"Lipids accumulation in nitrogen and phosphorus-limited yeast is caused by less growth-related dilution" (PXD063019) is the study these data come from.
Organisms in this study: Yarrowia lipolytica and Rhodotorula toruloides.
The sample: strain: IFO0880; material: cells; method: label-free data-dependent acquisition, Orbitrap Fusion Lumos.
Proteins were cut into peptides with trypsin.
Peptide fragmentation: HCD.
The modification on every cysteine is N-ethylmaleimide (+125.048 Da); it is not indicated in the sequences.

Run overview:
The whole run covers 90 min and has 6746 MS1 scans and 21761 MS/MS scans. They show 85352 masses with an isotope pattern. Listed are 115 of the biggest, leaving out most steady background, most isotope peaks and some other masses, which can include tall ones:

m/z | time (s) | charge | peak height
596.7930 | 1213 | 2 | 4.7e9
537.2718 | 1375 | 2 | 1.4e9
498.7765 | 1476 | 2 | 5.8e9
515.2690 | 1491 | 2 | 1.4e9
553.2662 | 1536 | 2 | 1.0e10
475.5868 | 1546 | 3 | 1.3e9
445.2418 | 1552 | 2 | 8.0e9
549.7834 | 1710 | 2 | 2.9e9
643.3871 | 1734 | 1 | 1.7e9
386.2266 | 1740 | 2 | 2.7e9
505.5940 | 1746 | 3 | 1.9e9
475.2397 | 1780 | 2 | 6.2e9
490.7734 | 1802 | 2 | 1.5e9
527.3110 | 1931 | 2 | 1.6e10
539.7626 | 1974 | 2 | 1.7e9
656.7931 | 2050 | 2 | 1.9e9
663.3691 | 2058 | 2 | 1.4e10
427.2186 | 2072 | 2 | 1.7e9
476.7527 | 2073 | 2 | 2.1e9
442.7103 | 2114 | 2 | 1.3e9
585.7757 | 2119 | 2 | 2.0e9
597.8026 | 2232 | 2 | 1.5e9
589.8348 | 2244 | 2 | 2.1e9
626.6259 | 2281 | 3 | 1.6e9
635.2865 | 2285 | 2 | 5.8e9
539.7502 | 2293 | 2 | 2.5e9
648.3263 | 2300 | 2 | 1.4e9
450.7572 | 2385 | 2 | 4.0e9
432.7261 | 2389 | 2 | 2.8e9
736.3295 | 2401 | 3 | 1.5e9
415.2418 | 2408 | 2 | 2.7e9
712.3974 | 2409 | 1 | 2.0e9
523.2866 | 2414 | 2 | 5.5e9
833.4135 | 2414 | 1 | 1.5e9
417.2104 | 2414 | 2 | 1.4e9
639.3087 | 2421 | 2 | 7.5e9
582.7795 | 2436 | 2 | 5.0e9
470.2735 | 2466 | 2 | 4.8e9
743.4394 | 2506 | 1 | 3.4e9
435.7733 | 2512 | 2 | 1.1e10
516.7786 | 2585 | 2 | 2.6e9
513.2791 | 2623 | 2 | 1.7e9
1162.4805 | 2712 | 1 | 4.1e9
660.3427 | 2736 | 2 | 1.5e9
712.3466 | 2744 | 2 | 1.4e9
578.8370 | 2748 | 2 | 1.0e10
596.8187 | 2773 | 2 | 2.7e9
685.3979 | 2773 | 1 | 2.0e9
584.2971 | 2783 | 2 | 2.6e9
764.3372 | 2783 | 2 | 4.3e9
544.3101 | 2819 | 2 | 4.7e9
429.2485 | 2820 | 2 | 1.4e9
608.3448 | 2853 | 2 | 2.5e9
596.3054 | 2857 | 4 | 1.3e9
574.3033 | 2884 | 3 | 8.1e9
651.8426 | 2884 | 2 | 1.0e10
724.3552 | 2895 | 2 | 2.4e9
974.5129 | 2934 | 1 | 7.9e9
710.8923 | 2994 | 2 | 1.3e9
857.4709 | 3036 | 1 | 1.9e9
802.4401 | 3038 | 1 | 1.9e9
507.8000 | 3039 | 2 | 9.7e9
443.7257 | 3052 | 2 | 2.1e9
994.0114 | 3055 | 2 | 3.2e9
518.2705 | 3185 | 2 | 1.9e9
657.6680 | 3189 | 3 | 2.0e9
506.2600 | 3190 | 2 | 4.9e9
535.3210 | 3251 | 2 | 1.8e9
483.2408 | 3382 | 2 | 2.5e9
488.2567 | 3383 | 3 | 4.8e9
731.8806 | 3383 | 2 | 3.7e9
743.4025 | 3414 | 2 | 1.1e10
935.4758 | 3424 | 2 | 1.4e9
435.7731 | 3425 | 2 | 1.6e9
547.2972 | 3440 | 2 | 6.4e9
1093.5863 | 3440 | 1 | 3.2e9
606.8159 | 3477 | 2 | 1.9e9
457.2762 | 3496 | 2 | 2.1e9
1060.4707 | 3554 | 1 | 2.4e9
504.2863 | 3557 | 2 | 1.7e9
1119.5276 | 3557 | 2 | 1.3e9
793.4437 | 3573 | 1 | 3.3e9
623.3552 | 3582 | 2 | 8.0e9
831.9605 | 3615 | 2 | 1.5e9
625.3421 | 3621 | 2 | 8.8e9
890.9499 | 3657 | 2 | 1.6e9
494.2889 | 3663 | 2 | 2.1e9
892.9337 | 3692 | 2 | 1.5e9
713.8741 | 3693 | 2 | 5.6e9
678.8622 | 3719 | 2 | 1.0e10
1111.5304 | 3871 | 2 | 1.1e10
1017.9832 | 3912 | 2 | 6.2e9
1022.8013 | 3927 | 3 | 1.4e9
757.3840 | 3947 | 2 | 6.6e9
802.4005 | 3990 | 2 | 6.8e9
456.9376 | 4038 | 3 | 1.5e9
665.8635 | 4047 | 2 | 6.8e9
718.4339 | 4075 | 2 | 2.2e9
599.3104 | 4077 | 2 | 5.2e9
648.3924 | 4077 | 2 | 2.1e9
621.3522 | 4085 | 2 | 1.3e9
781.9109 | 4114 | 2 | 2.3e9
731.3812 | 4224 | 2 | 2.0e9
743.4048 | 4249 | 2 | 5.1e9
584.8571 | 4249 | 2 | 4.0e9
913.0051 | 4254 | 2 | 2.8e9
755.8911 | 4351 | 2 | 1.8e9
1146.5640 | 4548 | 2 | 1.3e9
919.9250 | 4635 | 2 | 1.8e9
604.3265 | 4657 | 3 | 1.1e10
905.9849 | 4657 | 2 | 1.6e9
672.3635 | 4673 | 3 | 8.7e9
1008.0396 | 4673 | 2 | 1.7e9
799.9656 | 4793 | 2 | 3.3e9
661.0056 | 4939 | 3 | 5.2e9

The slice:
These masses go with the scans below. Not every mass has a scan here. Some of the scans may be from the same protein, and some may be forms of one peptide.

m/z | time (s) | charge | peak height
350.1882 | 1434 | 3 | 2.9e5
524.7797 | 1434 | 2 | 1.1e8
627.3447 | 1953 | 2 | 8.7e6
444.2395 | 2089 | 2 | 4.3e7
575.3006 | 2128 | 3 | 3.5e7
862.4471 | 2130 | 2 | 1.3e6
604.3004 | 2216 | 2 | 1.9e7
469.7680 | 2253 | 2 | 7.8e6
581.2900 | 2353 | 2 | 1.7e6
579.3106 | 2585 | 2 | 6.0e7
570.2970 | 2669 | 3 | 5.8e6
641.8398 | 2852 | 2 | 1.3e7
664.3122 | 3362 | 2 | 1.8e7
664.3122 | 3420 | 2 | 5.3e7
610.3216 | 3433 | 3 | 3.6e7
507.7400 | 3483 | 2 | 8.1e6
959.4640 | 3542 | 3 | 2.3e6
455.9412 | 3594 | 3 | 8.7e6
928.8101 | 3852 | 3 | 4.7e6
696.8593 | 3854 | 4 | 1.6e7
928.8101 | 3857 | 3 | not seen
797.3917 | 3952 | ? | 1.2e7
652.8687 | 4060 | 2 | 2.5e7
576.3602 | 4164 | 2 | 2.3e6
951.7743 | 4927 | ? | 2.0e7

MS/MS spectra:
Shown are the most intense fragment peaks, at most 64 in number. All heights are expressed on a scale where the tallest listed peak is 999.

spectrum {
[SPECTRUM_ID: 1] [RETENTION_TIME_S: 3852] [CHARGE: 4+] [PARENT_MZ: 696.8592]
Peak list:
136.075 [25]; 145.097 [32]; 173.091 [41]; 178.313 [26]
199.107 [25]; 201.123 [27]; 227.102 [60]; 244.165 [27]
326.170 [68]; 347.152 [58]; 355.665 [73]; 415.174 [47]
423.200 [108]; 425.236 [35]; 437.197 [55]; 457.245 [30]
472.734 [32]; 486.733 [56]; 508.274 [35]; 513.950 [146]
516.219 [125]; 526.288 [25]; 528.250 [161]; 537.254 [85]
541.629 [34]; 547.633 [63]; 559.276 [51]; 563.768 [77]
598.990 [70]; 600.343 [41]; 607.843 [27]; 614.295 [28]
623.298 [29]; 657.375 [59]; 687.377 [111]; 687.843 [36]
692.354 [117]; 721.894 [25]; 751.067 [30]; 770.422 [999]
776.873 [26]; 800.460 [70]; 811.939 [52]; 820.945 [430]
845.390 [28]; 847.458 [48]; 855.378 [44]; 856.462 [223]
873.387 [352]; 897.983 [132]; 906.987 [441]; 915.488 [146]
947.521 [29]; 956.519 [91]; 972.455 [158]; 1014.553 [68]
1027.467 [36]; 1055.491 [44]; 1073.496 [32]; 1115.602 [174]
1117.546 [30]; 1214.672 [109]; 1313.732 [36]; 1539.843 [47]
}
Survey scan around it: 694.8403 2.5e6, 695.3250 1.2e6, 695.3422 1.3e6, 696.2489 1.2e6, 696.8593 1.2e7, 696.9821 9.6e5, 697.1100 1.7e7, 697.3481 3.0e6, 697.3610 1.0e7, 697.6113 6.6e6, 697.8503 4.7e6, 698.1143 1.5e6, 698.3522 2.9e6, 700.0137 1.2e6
Sequences that fit: {"NYHTPPYVTATPEVVTVDLSAERPK": "99%"}
Ion assignments:
136.075	imm Y
145.097	internal TA-CO
173.091	internal TA
199.107	internal TP
201.123	internal VT
227.102	internal PE
244.165	y(2)
326.170	internal PEV
347.152	b(6)-NH3²⁺
355.665	b(6)²⁺
415.174	b(3)
425.236	internal PEVV
437.197	b(7)²⁺
457.245	internal PPYV
486.733	b(8)²⁺
513.950	y(14)³⁺
516.219	b(4)
526.288	internal PEVVT
528.250	b(9)-H2O²⁺
537.254	b(9)²⁺
547.633	y(15)³⁺
563.768	b(10)-H2O²⁺
600.343	y(5)
607.843	y(11)²⁺
614.295	b(11)-H2O²⁺
623.298	b(11)²⁺
657.375	y(12)²⁺
687.377	y(6)
692.354	parent-H2O⁴⁺
721.894	y(13)²⁺
770.422	y(14)²⁺
776.873	b(14)-H2O²⁺
800.460	y(7)
811.939	y(15)-H2O²⁺
820.945	y(15)²⁺
845.390	a(7)
847.458	y(16)-H2O²⁺
855.378	b(7)-H2O
856.462	y(16)²⁺
873.387	b(7)
897.983	y(17)-H2O²⁺
906.987	y(17)²⁺
915.488	y(8)
947.521	y(18)-H2O²⁺
956.519	y(18)²⁺
972.455	b(8)
1014.553	y(9)
1055.491	b(9)-H2O
1073.496	b(9)
1115.602	y(10)
1214.672	y(11)
1313.732	y(12)
1539.843	y(14)

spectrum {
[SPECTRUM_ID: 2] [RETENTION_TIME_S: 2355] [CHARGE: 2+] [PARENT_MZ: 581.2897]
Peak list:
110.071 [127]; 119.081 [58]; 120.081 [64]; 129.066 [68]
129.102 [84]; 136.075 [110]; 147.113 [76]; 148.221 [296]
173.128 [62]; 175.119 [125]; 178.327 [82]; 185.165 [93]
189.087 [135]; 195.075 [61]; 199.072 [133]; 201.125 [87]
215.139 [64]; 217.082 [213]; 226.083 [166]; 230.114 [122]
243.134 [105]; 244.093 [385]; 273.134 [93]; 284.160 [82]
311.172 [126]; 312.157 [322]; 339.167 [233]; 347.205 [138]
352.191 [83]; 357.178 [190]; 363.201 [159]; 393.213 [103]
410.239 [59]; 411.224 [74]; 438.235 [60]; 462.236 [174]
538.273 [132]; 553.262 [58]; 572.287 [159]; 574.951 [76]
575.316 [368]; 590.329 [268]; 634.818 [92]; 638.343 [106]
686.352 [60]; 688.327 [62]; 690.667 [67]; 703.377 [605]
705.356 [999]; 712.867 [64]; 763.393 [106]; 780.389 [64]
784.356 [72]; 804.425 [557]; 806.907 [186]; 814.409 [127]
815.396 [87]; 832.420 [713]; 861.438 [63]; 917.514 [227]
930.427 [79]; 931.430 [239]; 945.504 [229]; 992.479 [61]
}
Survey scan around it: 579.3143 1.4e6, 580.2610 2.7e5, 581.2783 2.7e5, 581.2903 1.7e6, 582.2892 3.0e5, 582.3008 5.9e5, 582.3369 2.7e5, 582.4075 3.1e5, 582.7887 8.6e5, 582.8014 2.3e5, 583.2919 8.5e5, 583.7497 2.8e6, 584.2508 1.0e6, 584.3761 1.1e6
Sequences that fit: {"DTLEQIDTAR": "99%"}
Ion assignments:
175.119	y(1)
189.087	a(2)
199.072	b(2)-H2O
217.082	b(2)
312.157	b(3)-H2O
347.205	y(3)
352.191	y(6)²⁺
357.178	internal QID
462.236	y(4)
572.287	parent-H2O²⁺
575.316	y(5)
686.352	y(6)-NH3
703.377	y(6)
814.409	y(7)-H2O
815.396	y(7)-NH3
832.420	y(7)
945.504	y(8)

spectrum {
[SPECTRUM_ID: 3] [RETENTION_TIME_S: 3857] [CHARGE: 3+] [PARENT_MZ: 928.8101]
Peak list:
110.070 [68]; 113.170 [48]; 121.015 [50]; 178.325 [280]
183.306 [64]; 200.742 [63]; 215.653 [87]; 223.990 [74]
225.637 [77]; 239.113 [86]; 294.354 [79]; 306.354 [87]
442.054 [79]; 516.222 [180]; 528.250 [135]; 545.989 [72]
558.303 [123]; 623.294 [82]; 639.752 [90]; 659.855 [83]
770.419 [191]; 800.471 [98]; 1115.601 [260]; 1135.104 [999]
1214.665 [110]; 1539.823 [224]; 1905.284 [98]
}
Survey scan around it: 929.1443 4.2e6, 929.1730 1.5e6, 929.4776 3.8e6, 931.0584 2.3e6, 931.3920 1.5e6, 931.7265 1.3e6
The same neutral mass as scan 1, in a different charge state and at about the same time. Shared peaks include scan 1's b(4), b(11)²⁺, y(7), y(10), y(11), y(14) and y(14)²⁺.
Sequences that fit: {"NYHTPPYVTATPEVVTVDLSAERPK": "60%"}
Ion assignments:
110.070	imm H
239.113	internal HT
516.222	b(4)
528.250	b(9)-H2O²⁺
558.303	y(10)²⁺
623.294	b(11)²⁺
770.419	y(14)²⁺
800.471	y(7)
1115.601	y(10)
1135.104	y(21)²⁺
1214.665	y(11)
1539.823	y(14)

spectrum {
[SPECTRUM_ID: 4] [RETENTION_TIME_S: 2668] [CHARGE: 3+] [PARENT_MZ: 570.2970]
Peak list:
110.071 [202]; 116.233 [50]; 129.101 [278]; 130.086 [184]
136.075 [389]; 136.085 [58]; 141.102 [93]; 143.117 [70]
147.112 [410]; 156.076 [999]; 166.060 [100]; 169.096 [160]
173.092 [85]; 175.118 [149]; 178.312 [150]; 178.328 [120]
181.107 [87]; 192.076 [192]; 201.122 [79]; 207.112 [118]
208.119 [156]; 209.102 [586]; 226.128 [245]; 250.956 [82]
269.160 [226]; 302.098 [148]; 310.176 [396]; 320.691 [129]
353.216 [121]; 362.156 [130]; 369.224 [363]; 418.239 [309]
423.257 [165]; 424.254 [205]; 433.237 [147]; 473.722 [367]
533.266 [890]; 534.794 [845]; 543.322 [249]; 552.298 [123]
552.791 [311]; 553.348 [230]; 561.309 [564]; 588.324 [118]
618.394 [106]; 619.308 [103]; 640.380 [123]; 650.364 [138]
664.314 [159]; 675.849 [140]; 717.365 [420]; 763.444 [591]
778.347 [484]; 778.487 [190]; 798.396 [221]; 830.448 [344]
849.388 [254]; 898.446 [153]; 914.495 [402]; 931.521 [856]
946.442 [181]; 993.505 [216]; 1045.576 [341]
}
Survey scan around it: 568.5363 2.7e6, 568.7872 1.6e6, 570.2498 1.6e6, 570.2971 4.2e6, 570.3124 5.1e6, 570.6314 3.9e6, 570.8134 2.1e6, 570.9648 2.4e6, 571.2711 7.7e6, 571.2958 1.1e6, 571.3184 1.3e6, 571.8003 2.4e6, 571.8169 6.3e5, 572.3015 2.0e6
Sequences that fit: {"IGIIHTGAPAGGMN(deam)AATR": "98%"}
Ion assignments:
110.071	imm H
143.117	a(2)
175.118	y(1)
418.239	y(4)
473.722	y(10)²⁺
533.266	y(5)
664.314	y(6)
717.365	b(16)²⁺
763.444	b(8)
778.347	y(8)
798.396	y(17)²⁺
849.388	y(9)
931.521	b(10)
946.442	y(10)
1045.576	b(12)

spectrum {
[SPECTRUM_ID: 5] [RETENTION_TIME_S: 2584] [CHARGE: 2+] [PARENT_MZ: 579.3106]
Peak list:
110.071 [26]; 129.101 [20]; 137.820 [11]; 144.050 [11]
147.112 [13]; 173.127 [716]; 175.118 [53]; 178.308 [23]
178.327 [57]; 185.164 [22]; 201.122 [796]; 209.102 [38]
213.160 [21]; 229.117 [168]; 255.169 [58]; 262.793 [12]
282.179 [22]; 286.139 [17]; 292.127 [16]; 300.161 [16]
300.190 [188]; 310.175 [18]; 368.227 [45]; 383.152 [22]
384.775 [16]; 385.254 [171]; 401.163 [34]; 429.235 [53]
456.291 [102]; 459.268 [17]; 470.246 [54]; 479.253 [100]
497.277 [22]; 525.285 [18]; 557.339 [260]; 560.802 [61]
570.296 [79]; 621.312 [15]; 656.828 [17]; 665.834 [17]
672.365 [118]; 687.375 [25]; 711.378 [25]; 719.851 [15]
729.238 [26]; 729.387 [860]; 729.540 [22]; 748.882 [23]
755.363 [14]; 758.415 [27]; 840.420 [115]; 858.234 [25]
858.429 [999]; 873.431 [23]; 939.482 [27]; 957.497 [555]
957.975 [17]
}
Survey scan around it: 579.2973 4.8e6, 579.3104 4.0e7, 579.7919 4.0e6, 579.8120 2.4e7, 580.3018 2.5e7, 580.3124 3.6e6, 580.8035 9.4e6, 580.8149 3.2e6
Sequences that fit: {"SLVEGDTAPLR": "99%"}
Ion assignments:
173.127	a(2)
175.118	y(1)
185.164	internal LV-CO
201.122	b(2)
213.160	internal LV
229.117	internal VE
282.179	b(3)-H2O
286.139	internal VEG
300.190	b(3)
368.227	y(3)-NH3
385.254	y(3)
401.163	internal VEGD
429.235	b(4)
456.291	y(4)
470.246	y(9)-H2O²⁺
479.253	y(9)²⁺
557.339	y(5)
672.365	y(6)
711.378	y(7)-H2O
729.387	y(7)
840.420	y(8)-H2O
858.429	y(8)
939.482	y(9)-H2O
957.497	y(9)

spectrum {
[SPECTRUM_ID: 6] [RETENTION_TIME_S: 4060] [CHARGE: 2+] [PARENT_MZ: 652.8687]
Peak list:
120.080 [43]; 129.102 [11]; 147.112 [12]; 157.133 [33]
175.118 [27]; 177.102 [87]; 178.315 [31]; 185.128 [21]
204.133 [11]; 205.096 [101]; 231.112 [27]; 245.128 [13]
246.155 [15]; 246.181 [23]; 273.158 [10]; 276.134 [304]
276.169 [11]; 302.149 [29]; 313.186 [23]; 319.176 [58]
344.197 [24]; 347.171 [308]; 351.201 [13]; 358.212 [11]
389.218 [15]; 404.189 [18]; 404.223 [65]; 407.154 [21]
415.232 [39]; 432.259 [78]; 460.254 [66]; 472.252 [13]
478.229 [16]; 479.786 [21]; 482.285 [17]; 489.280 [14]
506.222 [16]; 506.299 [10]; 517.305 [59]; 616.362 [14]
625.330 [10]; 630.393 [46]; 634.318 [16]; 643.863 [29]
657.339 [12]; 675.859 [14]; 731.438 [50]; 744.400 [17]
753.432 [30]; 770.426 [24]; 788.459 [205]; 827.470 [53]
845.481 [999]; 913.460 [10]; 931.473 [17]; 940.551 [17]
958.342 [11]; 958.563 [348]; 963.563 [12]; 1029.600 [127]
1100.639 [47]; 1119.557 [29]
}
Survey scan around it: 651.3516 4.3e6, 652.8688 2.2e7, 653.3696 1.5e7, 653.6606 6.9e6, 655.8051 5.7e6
Sequences that fit: {"GFAAIGGTLIGTAR": "99%"}
Ion assignments:
120.080	imm F
157.133	internal AI-CO
175.118	y(1)
177.102	a(2)
185.128	internal AI
205.096	b(2)
246.155	y(2)
276.134	b(3)
313.186	internal AAIG
319.176	a(4)
347.171	b(4)
404.223	y(4)
432.259	a(5)
460.254	b(5)
479.786	y(10)²⁺
506.299	y(11)-H2O²⁺
517.305	y(5)
630.393	y(6)
643.863	parent-H2O²⁺
657.339	b(8)-H2O
731.438	y(7)
788.459	y(8)
827.470	y(9)-H2O
845.481	y(9)
940.551	y(10)-H2O
958.563	y(10)
1029.600	y(11)
1100.639	y(12)

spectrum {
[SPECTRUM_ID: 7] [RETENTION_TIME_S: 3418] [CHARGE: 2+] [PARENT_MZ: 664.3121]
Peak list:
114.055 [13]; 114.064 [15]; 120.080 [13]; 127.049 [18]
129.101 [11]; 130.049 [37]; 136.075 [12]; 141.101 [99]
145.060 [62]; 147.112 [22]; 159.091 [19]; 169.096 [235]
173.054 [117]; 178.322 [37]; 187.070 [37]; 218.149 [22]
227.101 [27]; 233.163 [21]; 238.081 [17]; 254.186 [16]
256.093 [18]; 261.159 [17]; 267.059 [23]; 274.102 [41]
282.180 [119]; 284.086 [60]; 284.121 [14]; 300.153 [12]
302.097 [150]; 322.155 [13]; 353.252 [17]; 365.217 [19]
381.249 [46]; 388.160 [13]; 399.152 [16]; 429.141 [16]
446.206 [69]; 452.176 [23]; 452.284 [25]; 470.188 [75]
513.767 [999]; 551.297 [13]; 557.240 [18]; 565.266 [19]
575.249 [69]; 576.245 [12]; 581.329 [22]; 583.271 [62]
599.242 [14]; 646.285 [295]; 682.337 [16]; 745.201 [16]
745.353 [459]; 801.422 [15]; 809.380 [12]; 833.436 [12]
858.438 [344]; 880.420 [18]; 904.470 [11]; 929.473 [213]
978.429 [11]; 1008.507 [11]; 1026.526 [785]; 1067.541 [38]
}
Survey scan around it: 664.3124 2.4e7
Sequences that fit: {"DGEPAIVAECAK": "99%"}
Ion assignments:
129.101	y(1)-H2O
141.101	internal PA-CO
145.060	a(2)
147.112	y(1)
169.096	internal PA
173.054	b(2)
187.070	internal GE
218.149	y(2)
227.101	internal EP
274.102	a(3)
282.180	internal PAI
284.086	b(3)-H2O
284.121	internal GEP
300.153	internal VAE
302.097	b(3)
381.249	internal PAIV
399.152	b(4)
429.141	internal AEC
446.206	y(3)
452.176	b(5)-H2O
452.284	internal PAIVA
470.188	b(5)
513.767	y(9)²⁺
557.240	y(4)-H2O
565.266	b(6)-H2O
575.249	y(4)
581.329	internal PAIVAE
583.271	b(6)
646.285	y(5)
682.337	b(7)
745.353	y(6)
858.438	y(7)
929.473	y(8)
1008.507	y(9)-H2O
1026.526	y(9)

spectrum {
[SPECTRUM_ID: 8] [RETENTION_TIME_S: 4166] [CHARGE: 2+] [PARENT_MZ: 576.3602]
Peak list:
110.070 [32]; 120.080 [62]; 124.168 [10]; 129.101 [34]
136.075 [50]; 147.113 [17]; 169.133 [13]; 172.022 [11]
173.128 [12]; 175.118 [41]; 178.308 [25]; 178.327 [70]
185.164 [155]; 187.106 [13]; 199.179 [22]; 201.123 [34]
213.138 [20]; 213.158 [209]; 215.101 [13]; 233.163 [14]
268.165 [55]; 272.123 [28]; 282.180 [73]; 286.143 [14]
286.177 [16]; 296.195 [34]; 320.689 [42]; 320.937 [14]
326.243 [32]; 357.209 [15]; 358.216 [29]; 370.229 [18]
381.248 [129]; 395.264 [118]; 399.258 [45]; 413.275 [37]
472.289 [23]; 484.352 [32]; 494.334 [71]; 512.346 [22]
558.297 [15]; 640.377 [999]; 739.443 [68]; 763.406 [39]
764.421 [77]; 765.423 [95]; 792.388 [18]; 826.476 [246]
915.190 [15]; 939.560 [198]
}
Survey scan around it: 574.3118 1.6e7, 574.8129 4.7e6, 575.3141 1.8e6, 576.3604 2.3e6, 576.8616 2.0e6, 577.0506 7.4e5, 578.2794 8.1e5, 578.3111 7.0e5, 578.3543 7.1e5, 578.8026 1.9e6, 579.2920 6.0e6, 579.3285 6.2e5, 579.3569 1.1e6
Sequences that fit: {"VLLSVPAPLSR": "99%"}
Ion assignments:
173.128	internal LS-CO
175.118	y(1)
185.164	a(2)
187.106	internal SV
201.123	internal LS
213.158	b(2)
268.165	internal VPA
282.180	internal APL
320.689	y(6)²⁺
326.243	b(3)
370.229	y(7)²⁺
395.264	b(4)-H2O
413.275	b(4)
472.289	y(4)
494.334	b(5)-H2O
512.346	b(5)
640.377	y(6)
739.443	y(7)
826.476	y(8)
939.560	y(9)

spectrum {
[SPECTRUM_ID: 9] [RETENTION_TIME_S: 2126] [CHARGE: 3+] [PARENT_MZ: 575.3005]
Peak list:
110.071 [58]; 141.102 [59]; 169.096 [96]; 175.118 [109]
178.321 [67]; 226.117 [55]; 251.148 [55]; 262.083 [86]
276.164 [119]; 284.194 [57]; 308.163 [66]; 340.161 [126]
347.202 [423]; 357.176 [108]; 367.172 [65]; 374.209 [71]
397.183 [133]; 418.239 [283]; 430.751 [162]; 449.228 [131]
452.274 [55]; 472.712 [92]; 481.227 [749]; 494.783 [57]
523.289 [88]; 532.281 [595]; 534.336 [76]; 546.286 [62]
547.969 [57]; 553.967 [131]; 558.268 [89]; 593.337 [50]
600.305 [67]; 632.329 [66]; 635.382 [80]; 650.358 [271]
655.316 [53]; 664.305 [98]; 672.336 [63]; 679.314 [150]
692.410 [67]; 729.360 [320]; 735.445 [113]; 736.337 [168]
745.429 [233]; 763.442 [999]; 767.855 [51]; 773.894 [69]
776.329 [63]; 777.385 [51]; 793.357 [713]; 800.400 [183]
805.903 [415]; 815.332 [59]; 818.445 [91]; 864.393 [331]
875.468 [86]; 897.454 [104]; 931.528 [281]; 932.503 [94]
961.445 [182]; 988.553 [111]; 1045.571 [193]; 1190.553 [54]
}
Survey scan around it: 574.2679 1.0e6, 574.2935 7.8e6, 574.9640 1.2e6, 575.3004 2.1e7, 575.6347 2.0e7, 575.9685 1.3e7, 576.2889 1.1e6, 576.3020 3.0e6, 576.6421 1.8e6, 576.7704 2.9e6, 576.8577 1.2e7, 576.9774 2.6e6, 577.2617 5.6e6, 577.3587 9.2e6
Against scan 4, the neutral mass is about 15.01 Da heavier. Recurring here: scan 4's b(8), b(10), b(12), y(1) and y(4). Shifted by that mass, divided by the ion's charge: that scan's y(6) to 679.314, y(8) to 793.357, y(9) to 864.393, y(10) to 961.445, y(10)²⁺ to 481.227.
Sequences that fit: {"IGIIHTGAPAGGM(ox)NAATR": "99%"}
Ion assignments:
110.071	imm H
141.102	internal AP-CO
169.096	internal AP
175.118	y(1)
226.117	internal GAP
251.148	internal IH
262.083	internal M(ox)N
276.164	y(2)
284.194	b(3)
308.163	y(6)-CH4SO²⁺
340.161	y(6)²⁺
347.202	y(3)
367.172	internal HTGA
397.183	y(8)²⁺
418.239	y(4)
430.751	b(9)²⁺
449.228	y(10)-CH4SO²⁺
472.712	y(10)-NH3²⁺
481.227	y(10)²⁺
494.783	b(11)²⁺
523.289	b(12)²⁺
532.281	y(5)
534.336	b(5)
553.967	parent-CH4SO³⁺
635.382	b(6)
664.305	y(14)²⁺
672.336	y(7)-CH4SO
679.314	y(6)
692.410	b(7)
729.360	y(8)-CH4SO
735.445	a(8)
736.337	y(7)
745.429	b(8)-H2O
763.442	b(8)
776.329	y(8)-NH3
777.385	y(16)²⁺
793.357	y(8)
800.400	y(9)-CH4SO
805.903	y(17)²⁺
864.393	y(9)
897.454	y(10)-CH4SO
931.528	b(10)
961.445	y(10)
988.553	b(11)
1045.571	b(12)
1190.553	y(13)

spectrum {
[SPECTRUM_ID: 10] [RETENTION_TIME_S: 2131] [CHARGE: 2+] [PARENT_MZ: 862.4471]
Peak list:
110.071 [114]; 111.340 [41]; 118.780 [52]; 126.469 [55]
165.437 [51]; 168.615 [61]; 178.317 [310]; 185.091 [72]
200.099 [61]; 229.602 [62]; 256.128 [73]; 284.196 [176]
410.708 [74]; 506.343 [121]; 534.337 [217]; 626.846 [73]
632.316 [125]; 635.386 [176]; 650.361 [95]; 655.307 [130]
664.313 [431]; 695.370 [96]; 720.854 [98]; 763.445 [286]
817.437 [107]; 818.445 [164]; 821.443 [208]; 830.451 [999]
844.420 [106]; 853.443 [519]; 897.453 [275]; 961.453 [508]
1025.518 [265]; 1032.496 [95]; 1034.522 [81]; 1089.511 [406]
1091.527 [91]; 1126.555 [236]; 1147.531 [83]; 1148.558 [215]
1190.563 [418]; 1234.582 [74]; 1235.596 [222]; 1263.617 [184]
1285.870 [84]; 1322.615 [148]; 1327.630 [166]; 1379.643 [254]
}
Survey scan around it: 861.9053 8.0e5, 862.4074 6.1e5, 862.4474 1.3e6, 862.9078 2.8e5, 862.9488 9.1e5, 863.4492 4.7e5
Same neutral mass as scan 9, at another charge and at about the same time. Shared peaks include scan 9's b(3), b(5), b(6), b(8), y(10), y(13) and y(14)²⁺.
Sequences that fit: {"IGIIHTGAPAGGM(ox)NAATR": "90%"}
Ion assignments:
110.071	imm H
284.196	b(3)
506.343	a(5)
534.337	b(5)
632.316	y(14)-CH4SO²⁺
635.386	b(6)
655.307	y(14)-H2O²⁺
664.313	y(14)²⁺
720.854	y(15)²⁺
763.445	b(8)
830.451	parent-CH4SO²⁺
853.443	parent-H2O²⁺
897.453	y(10)-CH4SO
961.453	y(10)
1025.518	y(12)-CH4SO
1032.496	y(11)
1089.511	y(12)
1126.555	y(13)-CH4SO
1190.563	y(13)
1263.617	y(14)-CH4SO
1327.630	y(14)

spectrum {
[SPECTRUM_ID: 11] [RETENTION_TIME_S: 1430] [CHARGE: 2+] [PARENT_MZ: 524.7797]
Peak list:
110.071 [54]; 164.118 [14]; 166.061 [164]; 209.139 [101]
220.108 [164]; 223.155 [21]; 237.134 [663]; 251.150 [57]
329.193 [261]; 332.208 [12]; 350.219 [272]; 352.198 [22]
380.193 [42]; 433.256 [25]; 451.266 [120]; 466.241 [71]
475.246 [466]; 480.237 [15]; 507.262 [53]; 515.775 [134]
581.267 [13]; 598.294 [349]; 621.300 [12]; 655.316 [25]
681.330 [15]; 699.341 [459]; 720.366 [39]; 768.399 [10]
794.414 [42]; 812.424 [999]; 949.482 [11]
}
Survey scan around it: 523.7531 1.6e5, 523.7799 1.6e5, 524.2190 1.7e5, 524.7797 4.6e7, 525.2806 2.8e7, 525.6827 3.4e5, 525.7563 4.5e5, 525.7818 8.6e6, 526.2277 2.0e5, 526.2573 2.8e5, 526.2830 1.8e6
Sequences that fit: {"VHLTPGDGPR": "99%"}
Ion assignments:
110.071	imm H
209.139	a(2)
223.155	internal HL-CO
237.134	b(2)
251.150	internal HL
329.193	y(3)
332.208	b(3)-H2O
350.219	b(3)
352.198	internal HLT
380.193	b(8)-H2O²⁺
433.256	b(4)-H2O
451.266	b(4)
466.241	y(9)-H2O²⁺
475.246	y(9)²⁺
515.775	parent-H2O²⁺
581.267	y(6)-NH3
598.294	y(6)
681.330	y(7)-H2O
699.341	y(7)
720.366	b(7)
794.414	y(8)-H2O
812.424	y(8)
949.482	y(9)

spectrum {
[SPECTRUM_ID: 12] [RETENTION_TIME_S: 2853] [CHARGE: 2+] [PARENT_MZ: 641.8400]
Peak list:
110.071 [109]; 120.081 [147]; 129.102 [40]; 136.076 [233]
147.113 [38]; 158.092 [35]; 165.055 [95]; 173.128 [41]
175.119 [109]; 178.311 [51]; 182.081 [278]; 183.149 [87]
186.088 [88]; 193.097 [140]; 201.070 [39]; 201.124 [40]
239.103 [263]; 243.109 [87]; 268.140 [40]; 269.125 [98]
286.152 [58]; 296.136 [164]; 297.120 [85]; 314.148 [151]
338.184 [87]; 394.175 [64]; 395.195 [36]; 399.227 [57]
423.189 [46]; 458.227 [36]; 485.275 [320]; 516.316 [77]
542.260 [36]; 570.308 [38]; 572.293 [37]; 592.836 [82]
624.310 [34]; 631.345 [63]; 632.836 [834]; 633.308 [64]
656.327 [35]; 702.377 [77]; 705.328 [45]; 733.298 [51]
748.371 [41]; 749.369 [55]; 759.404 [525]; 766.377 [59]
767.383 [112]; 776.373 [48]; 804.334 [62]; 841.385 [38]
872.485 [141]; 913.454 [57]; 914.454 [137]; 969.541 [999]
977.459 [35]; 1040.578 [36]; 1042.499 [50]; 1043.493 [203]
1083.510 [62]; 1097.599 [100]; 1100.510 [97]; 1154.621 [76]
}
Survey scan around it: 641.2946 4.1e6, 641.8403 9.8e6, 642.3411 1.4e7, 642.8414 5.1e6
Sequences that fit: {"QGGAPLGADEVIR": "99%"}
Ion assignments:
158.092	a(2)
175.119	y(1)
186.088	b(2)
243.109	b(3)
286.152	a(4)
296.136	b(4)-H2O
297.120	b(4)-NH3
314.148	b(4)
394.175	b(5)-NH3
485.275	y(9)²⁺
516.316	y(4)
631.345	y(5)
632.836	parent-H2O²⁺
702.377	y(6)
759.404	y(7)
872.485	y(8)
969.541	y(9)
1040.578	y(10)
1097.599	y(11)
1154.621	y(12)

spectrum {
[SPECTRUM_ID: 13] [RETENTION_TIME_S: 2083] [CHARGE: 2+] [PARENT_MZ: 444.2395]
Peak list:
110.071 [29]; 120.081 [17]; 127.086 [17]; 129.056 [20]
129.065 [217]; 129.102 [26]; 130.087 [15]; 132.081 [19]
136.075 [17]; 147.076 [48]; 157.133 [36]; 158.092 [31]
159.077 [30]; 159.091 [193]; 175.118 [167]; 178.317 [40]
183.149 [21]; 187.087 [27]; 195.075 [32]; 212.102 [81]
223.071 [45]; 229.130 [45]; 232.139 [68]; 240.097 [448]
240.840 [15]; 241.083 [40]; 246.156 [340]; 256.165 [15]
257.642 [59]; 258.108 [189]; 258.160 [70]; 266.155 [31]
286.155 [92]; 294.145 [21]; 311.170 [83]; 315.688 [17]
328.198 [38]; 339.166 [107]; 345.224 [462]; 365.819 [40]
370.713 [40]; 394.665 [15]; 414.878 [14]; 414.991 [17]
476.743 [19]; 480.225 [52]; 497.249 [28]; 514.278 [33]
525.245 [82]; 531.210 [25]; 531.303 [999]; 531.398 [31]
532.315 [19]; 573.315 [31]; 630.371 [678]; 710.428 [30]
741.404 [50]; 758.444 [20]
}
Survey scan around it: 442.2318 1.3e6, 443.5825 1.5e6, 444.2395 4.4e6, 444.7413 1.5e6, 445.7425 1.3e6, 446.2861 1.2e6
Sequences that fit: {"EQVWVAR": "95%"}
Ion assignments:
158.092	y(1)-NH3
159.091	imm W
175.118	y(1)
229.130	y(2)-NH3
240.097	b(2)-H2O
241.083	b(2)-NH3
246.156	y(2)
257.642	y(4)-NH3²⁺
258.108	b(2)
258.160	internal VW-CO
266.155	y(4)²⁺
286.155	internal VW
315.688	y(5)²⁺
328.198	y(3)-NH3
339.166	b(3)-H2O
345.224	y(3)
514.278	y(4)-NH3
525.245	b(4)-H2O
531.303	y(4)
630.371	y(5)
741.404	y(6)-NH3

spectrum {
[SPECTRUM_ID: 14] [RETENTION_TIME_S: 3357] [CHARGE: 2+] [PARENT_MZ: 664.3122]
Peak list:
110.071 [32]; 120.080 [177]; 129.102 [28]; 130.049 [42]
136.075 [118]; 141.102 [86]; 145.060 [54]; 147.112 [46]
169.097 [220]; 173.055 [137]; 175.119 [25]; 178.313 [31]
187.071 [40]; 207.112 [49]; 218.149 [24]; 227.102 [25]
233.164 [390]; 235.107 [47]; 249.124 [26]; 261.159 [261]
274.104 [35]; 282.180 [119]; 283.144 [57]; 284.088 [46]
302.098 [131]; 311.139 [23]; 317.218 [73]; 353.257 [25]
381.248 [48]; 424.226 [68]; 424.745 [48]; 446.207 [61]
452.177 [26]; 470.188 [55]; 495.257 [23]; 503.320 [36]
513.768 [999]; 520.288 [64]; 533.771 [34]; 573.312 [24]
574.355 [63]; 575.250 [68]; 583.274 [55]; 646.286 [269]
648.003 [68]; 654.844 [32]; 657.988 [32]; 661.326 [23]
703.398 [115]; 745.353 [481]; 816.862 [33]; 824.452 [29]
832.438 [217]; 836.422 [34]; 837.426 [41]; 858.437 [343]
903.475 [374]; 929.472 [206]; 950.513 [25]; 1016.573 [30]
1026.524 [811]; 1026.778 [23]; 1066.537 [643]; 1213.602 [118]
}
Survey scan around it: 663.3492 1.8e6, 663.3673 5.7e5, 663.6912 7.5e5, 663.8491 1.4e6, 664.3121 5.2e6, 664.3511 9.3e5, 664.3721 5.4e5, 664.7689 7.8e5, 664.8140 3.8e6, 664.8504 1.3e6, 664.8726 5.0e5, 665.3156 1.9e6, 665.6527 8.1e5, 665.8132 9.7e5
Same precursor as scan 7. Recurring here: that scan's y(3), y(4), y(5), y(6), y(7), y(8), y(9) and y(9)²⁺.
Sequences that fit: {"DGEPAIVAECAK": "99%"}
Ion assignments:
129.102	y(1)-H2O
141.102	internal PA-CO
145.060	a(2)
147.112	y(1)
169.097	internal PA
173.055	b(2)
187.071	internal GE
218.149	y(2)
227.102	internal EP
274.104	a(3)
282.180	internal PAI
284.088	b(3)-H2O
302.098	b(3)
381.248	internal PAIV
446.207	y(3)
452.177	b(5)-H2O
470.188	b(5)
513.768	y(9)²⁺
575.250	y(4)
583.274	b(6)
646.286	y(5)
745.353	y(6)
858.437	y(7)
929.472	y(8)
1026.524	y(9)

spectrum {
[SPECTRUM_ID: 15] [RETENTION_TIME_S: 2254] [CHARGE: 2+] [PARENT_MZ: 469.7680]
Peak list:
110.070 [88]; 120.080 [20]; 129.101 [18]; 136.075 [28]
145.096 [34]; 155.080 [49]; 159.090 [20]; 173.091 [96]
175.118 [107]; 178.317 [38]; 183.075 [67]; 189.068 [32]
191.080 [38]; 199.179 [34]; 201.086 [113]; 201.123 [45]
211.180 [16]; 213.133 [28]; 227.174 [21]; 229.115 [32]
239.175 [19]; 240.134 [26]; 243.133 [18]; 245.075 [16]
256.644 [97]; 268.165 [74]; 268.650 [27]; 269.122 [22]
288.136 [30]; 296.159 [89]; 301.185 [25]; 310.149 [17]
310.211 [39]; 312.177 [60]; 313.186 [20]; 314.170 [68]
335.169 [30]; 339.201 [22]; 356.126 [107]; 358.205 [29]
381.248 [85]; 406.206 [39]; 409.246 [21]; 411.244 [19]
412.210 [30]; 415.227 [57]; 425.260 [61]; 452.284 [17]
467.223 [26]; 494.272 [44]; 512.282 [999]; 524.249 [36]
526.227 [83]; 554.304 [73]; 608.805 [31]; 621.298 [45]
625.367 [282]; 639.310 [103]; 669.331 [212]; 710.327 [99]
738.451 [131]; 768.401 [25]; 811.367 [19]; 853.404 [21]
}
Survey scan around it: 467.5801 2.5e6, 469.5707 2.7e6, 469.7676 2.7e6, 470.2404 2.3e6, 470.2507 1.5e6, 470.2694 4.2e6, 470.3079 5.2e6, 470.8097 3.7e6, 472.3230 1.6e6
Sequences that fit: {"EAILPGGGPK": "99%"}
Ion assignments:
129.101	y(1)-H2O
155.080	internal PG
173.091	a(2)
183.075	b(2)-H2O
199.179	internal IL-CO
201.086	b(2)
227.174	internal IL
256.644	y(6)²⁺
268.165	internal LPG
269.122	internal PGGG
296.159	b(3)-H2O
301.185	y(3)
313.186	y(7)²⁺
314.170	b(3)
358.205	y(4)
381.248	internal ILPG
409.246	b(4)-H2O
415.227	y(5)
512.282	y(6)
625.367	y(7)
738.451	y(8)

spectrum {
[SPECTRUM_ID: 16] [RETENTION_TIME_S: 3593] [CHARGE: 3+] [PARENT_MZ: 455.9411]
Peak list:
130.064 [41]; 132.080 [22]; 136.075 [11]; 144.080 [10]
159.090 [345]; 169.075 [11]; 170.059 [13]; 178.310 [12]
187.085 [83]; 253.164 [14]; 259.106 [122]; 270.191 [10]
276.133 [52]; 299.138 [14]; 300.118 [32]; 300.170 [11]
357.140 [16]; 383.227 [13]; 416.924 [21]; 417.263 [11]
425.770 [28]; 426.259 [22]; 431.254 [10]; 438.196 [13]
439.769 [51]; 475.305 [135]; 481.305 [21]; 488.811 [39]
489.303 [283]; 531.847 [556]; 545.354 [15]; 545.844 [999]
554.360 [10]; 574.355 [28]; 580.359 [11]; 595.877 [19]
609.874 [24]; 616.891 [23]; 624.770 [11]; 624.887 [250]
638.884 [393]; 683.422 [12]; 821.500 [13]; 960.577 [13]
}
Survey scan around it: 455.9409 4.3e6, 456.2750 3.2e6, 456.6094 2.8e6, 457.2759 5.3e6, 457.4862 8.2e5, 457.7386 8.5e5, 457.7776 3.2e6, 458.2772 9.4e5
Sequences that fit: {"LRGAGRPGIVLWA": "99%"}
Ion assignments:
159.090	imm W
253.164	b(2)-NH3
270.191	b(2)
276.133	y(2)
300.170	internal LW
383.227	b(8)²⁺
431.254	b(9)-NH3²⁺
439.769	b(9)²⁺
489.303	b(10)²⁺
545.844	b(11)²⁺
638.884	b(12)²⁺
960.577	b(10)-NH3

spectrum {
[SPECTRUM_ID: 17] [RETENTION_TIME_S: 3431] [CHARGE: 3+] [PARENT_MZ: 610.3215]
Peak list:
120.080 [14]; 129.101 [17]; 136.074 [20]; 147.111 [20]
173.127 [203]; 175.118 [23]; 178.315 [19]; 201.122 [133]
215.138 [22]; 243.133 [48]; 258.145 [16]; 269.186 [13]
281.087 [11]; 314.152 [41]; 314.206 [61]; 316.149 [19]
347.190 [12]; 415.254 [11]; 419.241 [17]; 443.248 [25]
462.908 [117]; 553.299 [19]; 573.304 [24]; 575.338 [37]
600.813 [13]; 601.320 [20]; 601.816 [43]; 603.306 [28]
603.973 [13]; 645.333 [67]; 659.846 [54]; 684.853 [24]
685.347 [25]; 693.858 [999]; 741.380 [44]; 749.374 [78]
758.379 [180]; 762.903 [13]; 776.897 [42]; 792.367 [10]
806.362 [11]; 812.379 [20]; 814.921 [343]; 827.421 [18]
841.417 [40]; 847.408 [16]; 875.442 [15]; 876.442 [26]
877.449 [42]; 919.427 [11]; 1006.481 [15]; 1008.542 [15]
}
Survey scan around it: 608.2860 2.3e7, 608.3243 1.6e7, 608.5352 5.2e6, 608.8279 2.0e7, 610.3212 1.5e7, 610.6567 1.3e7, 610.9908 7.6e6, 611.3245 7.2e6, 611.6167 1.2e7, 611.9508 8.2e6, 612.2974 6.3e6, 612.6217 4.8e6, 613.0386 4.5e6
Sequences that fit: {"SILEPSGPALSSDRPFR": "99%"}
Ion assignments:
120.080	imm F
173.127	a(2)
175.118	y(1)
201.122	b(2)
215.138	internal LE-CO
243.133	internal LE
314.206	b(3)
415.254	a(4)
419.241	y(3)
443.248	b(4)
573.304	y(10)²⁺
575.338	y(4)
601.816	y(11)²⁺
645.333	y(12)²⁺
684.853	y(13)-H2O²⁺
685.347	y(13)-NH3²⁺
693.858	y(13)²⁺
749.374	y(14)-H2O²⁺
758.379	y(14)²⁺
814.921	y(15)²⁺
847.408	y(7)-NH3

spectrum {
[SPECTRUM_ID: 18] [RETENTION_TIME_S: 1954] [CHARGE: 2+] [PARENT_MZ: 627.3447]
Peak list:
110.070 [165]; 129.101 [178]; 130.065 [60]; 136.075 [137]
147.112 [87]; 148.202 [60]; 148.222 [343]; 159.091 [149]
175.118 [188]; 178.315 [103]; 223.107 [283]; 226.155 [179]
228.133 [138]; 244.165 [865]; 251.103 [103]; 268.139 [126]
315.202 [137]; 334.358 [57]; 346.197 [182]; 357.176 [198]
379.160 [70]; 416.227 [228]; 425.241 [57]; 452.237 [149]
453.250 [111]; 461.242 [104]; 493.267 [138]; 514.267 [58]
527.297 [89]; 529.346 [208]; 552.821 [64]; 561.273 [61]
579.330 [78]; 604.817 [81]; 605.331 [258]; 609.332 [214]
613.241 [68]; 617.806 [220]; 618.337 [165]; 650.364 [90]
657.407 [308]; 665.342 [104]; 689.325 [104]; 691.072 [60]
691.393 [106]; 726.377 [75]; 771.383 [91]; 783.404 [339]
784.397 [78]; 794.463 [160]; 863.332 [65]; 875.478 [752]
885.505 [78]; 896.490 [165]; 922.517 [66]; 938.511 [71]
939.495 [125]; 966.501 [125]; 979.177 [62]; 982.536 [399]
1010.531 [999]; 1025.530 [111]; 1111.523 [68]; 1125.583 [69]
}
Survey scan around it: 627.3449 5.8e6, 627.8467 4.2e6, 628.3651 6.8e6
Sequences that fit: {"(pyro)-QRTPLASTTAPK": "99%"}
Ion assignments:
129.101	y(1)-H2O
147.112	y(1)
226.155	y(2)-H2O
244.165	y(2)
268.139	b(2)
315.202	y(3)
461.242	b(9)-H2O²⁺
579.330	b(5)
618.337	parent-H2O²⁺
650.364	b(6)
885.505	y(9)
939.495	b(9)
982.536	a(10)
1010.531	b(10)

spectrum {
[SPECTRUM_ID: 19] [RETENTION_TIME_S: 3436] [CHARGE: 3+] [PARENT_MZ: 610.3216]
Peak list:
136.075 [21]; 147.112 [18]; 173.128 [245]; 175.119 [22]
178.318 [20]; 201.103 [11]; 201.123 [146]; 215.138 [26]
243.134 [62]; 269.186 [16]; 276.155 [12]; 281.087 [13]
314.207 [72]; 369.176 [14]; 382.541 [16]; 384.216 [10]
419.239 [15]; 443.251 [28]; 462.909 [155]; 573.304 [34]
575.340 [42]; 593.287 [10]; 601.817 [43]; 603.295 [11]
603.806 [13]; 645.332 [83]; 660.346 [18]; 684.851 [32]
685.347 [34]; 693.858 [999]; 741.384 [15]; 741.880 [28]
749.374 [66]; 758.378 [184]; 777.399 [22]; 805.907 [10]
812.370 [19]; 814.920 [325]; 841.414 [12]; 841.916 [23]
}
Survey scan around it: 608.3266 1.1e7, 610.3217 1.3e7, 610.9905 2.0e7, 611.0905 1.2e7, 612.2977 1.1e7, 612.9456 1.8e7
The same precursor as scan 17 and at about the same time. The peaks in common include that scan's y(3), y(4), y(10)²⁺, y(11)²⁺, y(12)²⁺, y(13)²⁺, y(14)²⁺ and y(15)²⁺.
Sequences that fit: {"SILEPSGPALSSDRPFR": "99%"}
Ion assignments:
173.128	a(2)
175.119	y(1)
201.123	b(2)
215.138	internal LE-CO
243.134	internal LE
314.207	b(3)
419.239	y(3)
443.251	b(4)
573.304	y(10)²⁺
575.340	y(4)
601.817	y(11)²⁺
645.332	y(12)²⁺
684.851	y(13)-H2O²⁺
685.347	y(13)-NH3²⁺
693.858	y(13)²⁺
749.374	y(14)-H2O²⁺
758.378	y(14)²⁺
777.399	y(6)
814.920	y(15)²⁺

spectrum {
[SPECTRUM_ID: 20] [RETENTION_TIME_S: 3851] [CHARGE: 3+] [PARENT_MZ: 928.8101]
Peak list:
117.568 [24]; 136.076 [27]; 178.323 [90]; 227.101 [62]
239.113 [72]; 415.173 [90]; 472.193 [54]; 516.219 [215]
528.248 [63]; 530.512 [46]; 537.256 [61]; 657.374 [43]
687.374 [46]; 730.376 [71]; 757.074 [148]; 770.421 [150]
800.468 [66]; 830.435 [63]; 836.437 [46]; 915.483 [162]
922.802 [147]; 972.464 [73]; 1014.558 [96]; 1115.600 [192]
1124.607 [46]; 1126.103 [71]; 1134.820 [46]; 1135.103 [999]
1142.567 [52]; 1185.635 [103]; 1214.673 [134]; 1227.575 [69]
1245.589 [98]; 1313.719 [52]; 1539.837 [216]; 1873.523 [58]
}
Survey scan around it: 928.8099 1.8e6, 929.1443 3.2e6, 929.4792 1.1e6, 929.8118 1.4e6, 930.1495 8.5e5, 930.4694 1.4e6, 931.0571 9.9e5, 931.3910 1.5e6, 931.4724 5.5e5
The same neutral mass as scan 1, in a different charge state and at about the same time. Shared peaks include that scan's y(8), y(9), y(10), y(11), y(12), y(12)²⁺, y(14) and y(14)²⁺.
Sequences that fit: {"NYHTPPYVTATPEVVTVDLSAERPK": "99%"}
Ion assignments:
136.076	imm Y
227.101	internal PE
239.113	internal HT
415.173	b(3)
516.219	b(4)
528.248	b(9)-H2O²⁺
537.256	b(9)²⁺
657.374	y(12)²⁺
687.374	y(6)
770.421	y(14)²⁺
800.468	y(7)
836.437	y(23)³⁺
915.483	y(8)
922.802	parent-H2O³⁺
972.464	b(8)
1014.558	y(9)
1115.600	y(10)
1126.103	y(21)-H2O²⁺
1135.103	y(21)²⁺
1185.635	y(22)²⁺
1214.673	y(11)
1227.575	b(11)-H2O
1245.589	b(11)
1313.719	y(12)
1539.837	y(14)

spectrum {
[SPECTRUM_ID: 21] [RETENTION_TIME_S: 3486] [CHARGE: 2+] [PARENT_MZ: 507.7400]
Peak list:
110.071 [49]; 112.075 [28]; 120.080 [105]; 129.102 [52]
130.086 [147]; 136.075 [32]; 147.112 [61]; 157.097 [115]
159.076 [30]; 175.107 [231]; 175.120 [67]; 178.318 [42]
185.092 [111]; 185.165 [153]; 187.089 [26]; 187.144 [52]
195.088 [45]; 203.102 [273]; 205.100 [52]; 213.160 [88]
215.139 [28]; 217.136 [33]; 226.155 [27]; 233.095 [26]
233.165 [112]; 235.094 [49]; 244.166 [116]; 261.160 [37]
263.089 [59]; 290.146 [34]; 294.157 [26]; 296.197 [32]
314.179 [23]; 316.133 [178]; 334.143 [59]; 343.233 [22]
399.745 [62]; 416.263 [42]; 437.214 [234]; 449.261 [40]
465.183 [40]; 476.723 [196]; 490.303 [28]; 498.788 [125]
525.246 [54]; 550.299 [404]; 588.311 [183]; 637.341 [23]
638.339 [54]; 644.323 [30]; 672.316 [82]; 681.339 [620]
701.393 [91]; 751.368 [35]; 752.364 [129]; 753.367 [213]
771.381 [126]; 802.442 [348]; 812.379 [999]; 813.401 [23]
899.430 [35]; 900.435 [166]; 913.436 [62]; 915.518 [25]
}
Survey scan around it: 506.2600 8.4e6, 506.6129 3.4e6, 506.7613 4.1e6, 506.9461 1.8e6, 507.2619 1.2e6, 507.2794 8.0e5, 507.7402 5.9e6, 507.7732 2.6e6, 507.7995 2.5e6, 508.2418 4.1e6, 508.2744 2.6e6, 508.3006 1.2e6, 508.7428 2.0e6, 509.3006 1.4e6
Sequences that fit: {"TTMMIFDR": "99%"}
Ion assignments:
120.080	imm F
175.107	a(2)
175.120	y(1)
185.092	b(2)-H2O
203.102	b(2)
205.100	internal TM-CO
233.095	internal TM
233.165	internal IF-CO
235.094	internal MM-CO
261.160	internal IF
263.089	internal MM
290.146	y(2)
316.133	b(3)-H2O
334.143	b(3)
437.214	y(3)
465.183	b(4)
550.299	y(4)
681.339	y(5)
812.379	y(6)

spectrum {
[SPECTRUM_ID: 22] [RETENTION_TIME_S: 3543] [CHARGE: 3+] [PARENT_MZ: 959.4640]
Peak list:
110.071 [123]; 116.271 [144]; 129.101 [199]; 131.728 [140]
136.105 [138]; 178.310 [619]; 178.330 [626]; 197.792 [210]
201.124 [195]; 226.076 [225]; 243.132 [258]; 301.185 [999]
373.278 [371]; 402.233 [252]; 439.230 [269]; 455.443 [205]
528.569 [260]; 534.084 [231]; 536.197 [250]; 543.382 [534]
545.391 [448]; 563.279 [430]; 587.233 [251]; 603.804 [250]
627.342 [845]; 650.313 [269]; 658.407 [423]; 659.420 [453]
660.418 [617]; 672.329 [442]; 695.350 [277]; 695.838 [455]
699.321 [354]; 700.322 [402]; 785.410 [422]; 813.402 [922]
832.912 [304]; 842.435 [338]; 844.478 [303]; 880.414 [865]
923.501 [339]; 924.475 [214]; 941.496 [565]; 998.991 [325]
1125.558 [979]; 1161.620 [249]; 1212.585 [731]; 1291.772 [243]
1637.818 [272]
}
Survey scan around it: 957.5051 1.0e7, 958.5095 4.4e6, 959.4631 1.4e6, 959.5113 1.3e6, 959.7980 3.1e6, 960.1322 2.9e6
Sequences that fit: {"SPHLSGAETPPPFAFQSPGESQPQTPGK": "90%"}
Ion assignments:
110.071	imm H
129.101	y(1)-H2O
301.185	y(3)
402.233	y(4)
439.230	internal PPPF
563.279	y(11)²⁺
627.342	y(6)
650.313	b(7)
695.350	b(14)²⁺
832.912	b(16)²⁺
842.435	y(8)
880.414	b(9)
998.991	y(19)²⁺
1125.558	y(11)
1212.585	y(12)

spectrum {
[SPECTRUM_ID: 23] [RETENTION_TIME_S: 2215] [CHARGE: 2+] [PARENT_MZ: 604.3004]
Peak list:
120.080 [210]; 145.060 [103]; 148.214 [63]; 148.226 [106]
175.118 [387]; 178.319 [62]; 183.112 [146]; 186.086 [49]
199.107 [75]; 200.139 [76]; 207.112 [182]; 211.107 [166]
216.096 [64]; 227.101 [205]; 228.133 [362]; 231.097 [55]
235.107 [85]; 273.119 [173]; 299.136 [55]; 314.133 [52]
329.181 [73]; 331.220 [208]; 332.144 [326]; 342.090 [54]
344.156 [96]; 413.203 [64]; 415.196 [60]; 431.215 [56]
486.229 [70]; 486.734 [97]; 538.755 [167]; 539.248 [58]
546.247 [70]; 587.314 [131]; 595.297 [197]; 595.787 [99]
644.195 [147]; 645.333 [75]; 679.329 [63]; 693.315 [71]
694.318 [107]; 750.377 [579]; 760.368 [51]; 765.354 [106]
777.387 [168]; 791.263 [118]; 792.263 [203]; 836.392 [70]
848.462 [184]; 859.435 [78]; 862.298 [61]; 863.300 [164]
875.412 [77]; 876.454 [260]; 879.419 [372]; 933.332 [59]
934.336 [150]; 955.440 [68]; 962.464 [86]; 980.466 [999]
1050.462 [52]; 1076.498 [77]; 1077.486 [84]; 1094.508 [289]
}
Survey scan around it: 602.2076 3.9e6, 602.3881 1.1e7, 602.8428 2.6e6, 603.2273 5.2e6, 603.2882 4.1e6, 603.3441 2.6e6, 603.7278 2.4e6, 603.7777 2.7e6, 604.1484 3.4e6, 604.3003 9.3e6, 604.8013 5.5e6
Sequences that fit: {"LNTEYRVPES": "99%"}
Ion assignments:
199.107	internal PE-CO
200.139	a(2)
211.107	b(2)-NH3
216.096	internal NT
227.101	internal PE
228.133	b(2)
231.097	internal TE
314.133	y(3)-H2O
329.181	b(3)
332.144	y(3)
413.203	y(4)-H2O
431.215	y(4)
538.755	y(9)-H2O²⁺
539.248	y(9)-NH3²⁺
587.314	y(5)
595.297	parent-H2O²⁺
595.787	parent-NH3²⁺
750.377	y(6)
777.387	b(6)
848.462	a(7)
859.435	b(7)-NH3
876.454	b(7)
879.419	y(7)
962.464	y(8)-H2O
980.466	y(8)
1076.498	y(9)-H2O
1077.486	y(9)-NH3
1094.508	y(9)

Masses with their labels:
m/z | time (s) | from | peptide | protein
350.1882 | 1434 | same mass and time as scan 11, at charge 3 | VHLTPGDGPR | Lactonase, 7-bladed beta-propeller-domain containing protein (A0A0K3CEF4)
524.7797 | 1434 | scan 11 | VHLTPGDGPR | Lactonase, 7-bladed beta-propeller-domain containing protein (A0A0K3CEF4)
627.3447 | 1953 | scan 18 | (pyro)-QRTPLASTTAPK | BY PROTMAP: gi|472581160|gb|EMS18909.1| nuclear pore complex protein Nup214 [Rhodosporidium toruloides NP11] gi|647402806|emb|CDR49007.1| RHTO0S22e01134g1_1 [Rhodosporidium toruloides] (A0A0K3CN15)
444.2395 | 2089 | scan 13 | EQVWVAR | U3 small nucleolar RNA-associated protein 6-domain containing protein (A0A2T0A1G7)
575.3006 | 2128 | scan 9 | IGIIHTGAPAGGM(ox)NAATR | ATP-dependent 6-phosphofructokinase (A0A2T0AIH5)
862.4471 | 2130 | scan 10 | IGIIHTGAPAGGM(ox)NAATR | ATP-dependent 6-phosphofructokinase (A0A2T0AIH5)
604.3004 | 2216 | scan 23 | LNTEYRVPES | ATP-dependent 6-phosphofructokinase (A0A2T0AIH5)
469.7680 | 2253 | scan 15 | EAILPGGGPK | ATP-dependent 6-phosphofructokinase (A0A2T0AIH5)
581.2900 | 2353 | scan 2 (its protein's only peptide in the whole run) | DTLEQIDTAR | Dipeptidase (A0A061AMW1) (rests on one peptide)
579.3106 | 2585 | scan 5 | SLVEGDTAPLR | BY PROTMAP: gi|472581160|gb|EMS18909.1| nuclear pore complex protein Nup214 [Rhodosporidium toruloides NP11] gi|647402806|emb|CDR49007.1| RHTO0S22e01134g1_1 [Rhodosporidium toruloides] (A0A0K3CN15)
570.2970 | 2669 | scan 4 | IGIIHTGAPAGGMN(deam)AATR | ATP-dependent 6-phosphofructokinase (A0A2T0AIH5)
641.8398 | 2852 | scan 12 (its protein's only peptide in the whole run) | QGGAPLGADEVIR | Exosome complex component RRP45 (A0A2T0A7J8) (rests on one peptide)
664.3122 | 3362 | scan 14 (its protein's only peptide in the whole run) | DGEPAIVAECAK | Anthranilate phosphoribosyltransferase (A0A061BBV0) (rests on one peptide)
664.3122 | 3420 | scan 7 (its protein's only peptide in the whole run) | DGEPAIVAECAK | Anthranilate phosphoribosyltransferase (A0A061BBV0) (rests on one peptide)
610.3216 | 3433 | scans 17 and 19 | SILEPSGPALSSDRPFR | U3 small nucleolar RNA-associated protein 6-domain containing protein (A0A2T0A1G7)
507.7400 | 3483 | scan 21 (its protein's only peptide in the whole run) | TTMMIFDR | Uncharacterized protein (A0A0K3CUM1) (rests on one peptide)
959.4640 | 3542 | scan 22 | SPHLSGAETPPPFAFQSPGESQPQTPGK | ATP-dependent 6-phosphofructokinase (A0A2T0AIH5)
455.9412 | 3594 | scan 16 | LRGAGRPGIVLWA | Lactonase, 7-bladed beta-propeller-domain containing protein (A0A0K3CEF4)
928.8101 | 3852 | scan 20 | NYHTPPYVTATPEVVTVDLSAERPK | BY PROTMAP: gi|342321557|gb|EGU13490.1| Phophatase 2C family protein [Rhodotorula glutinis ATCC 204091] (A0A0K3CHU4)
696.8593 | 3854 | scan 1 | NYHTPPYVTATPEVVTVDLSAERPK | BY PROTMAP: gi|342321557|gb|EGU13490.1| Phophatase 2C family protein [Rhodotorula glutinis ATCC 204091] (A0A0K3CHU4)
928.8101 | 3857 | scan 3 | NYHTPPYVTATPEVVTVDLSAERPK (uncertain) | BY PROTMAP: gi|342321557|gb|EGU13490.1| Phophatase 2C family protein [Rhodotorula glutinis ATCC 204091] (A0A0K3CHU4), if the peptide is right
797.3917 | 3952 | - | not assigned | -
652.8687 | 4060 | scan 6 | GFAAIGGTLIGTAR | ATP-dependent 6-phosphofructokinase (A0A2T0AIH5)
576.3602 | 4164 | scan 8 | VLLSVPAPLSR | BY PROTMAP: gi|342321557|gb|EGU13490.1| Phophatase 2C family protein [Rhodotorula glutinis ATCC 204091] (A0A0K3CHU4)
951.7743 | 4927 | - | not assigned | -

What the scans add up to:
- Scans 1, 8 and 20: 2 peptides of BY PROTMAP: gi|342321557|gb|EGU13490.1| Phophatase 2C family protein [Rhodotorula glutinis ATCC 204091] (FGENESH: predicted gene_8.239, A0A0K3CHU4). These scans cover residues 713-737 and 854-864 of its 906 residues. Scan 3 may belong here too.
- Scans 4, 6, 9, 10, 15, 22 and 23: 5 peptides of ATP-dependent 6-phosphofructokinase (AAT19DRAFT_8867, A0A2T0AIH5). These scans cover residues 14-51, 169-182, 486-495 and 500-517 of its 871 residues.
- Scans 5 and 18: 2 peptides of BY PROTMAP: gi|472581160|gb|EMS18909.1| nuclear pore complex protein Nup214 [Rhodosporidium toruloides NP11] gi|647402806|emb|CDR49007.1| RHTO0S22e01134g1_1 [Rhodosporidium toruloides] (FGENESH: predicted gene_15.166, A0A0K3CN15). These scans cover residues 125-135 and 1432-1443 of its 2160 residues.
- Scans 11 and 16: 2 peptides of Lactonase, 7-bladed beta-propeller-domain containing protein (FGENESH: predicted gene_5.336, A0A0K3CEF4). These scans cover residues 196-205 and 397-409 of its 409 residues.
- Scans 13, 17 and 19: 2 peptides of U3 small nucleolar RNA-associated protein 6-domain containing protein (AAT19DRAFT_9964, A0A2T0A1G7). These scans cover residues 504-510 and 634-650 of its 720 residues.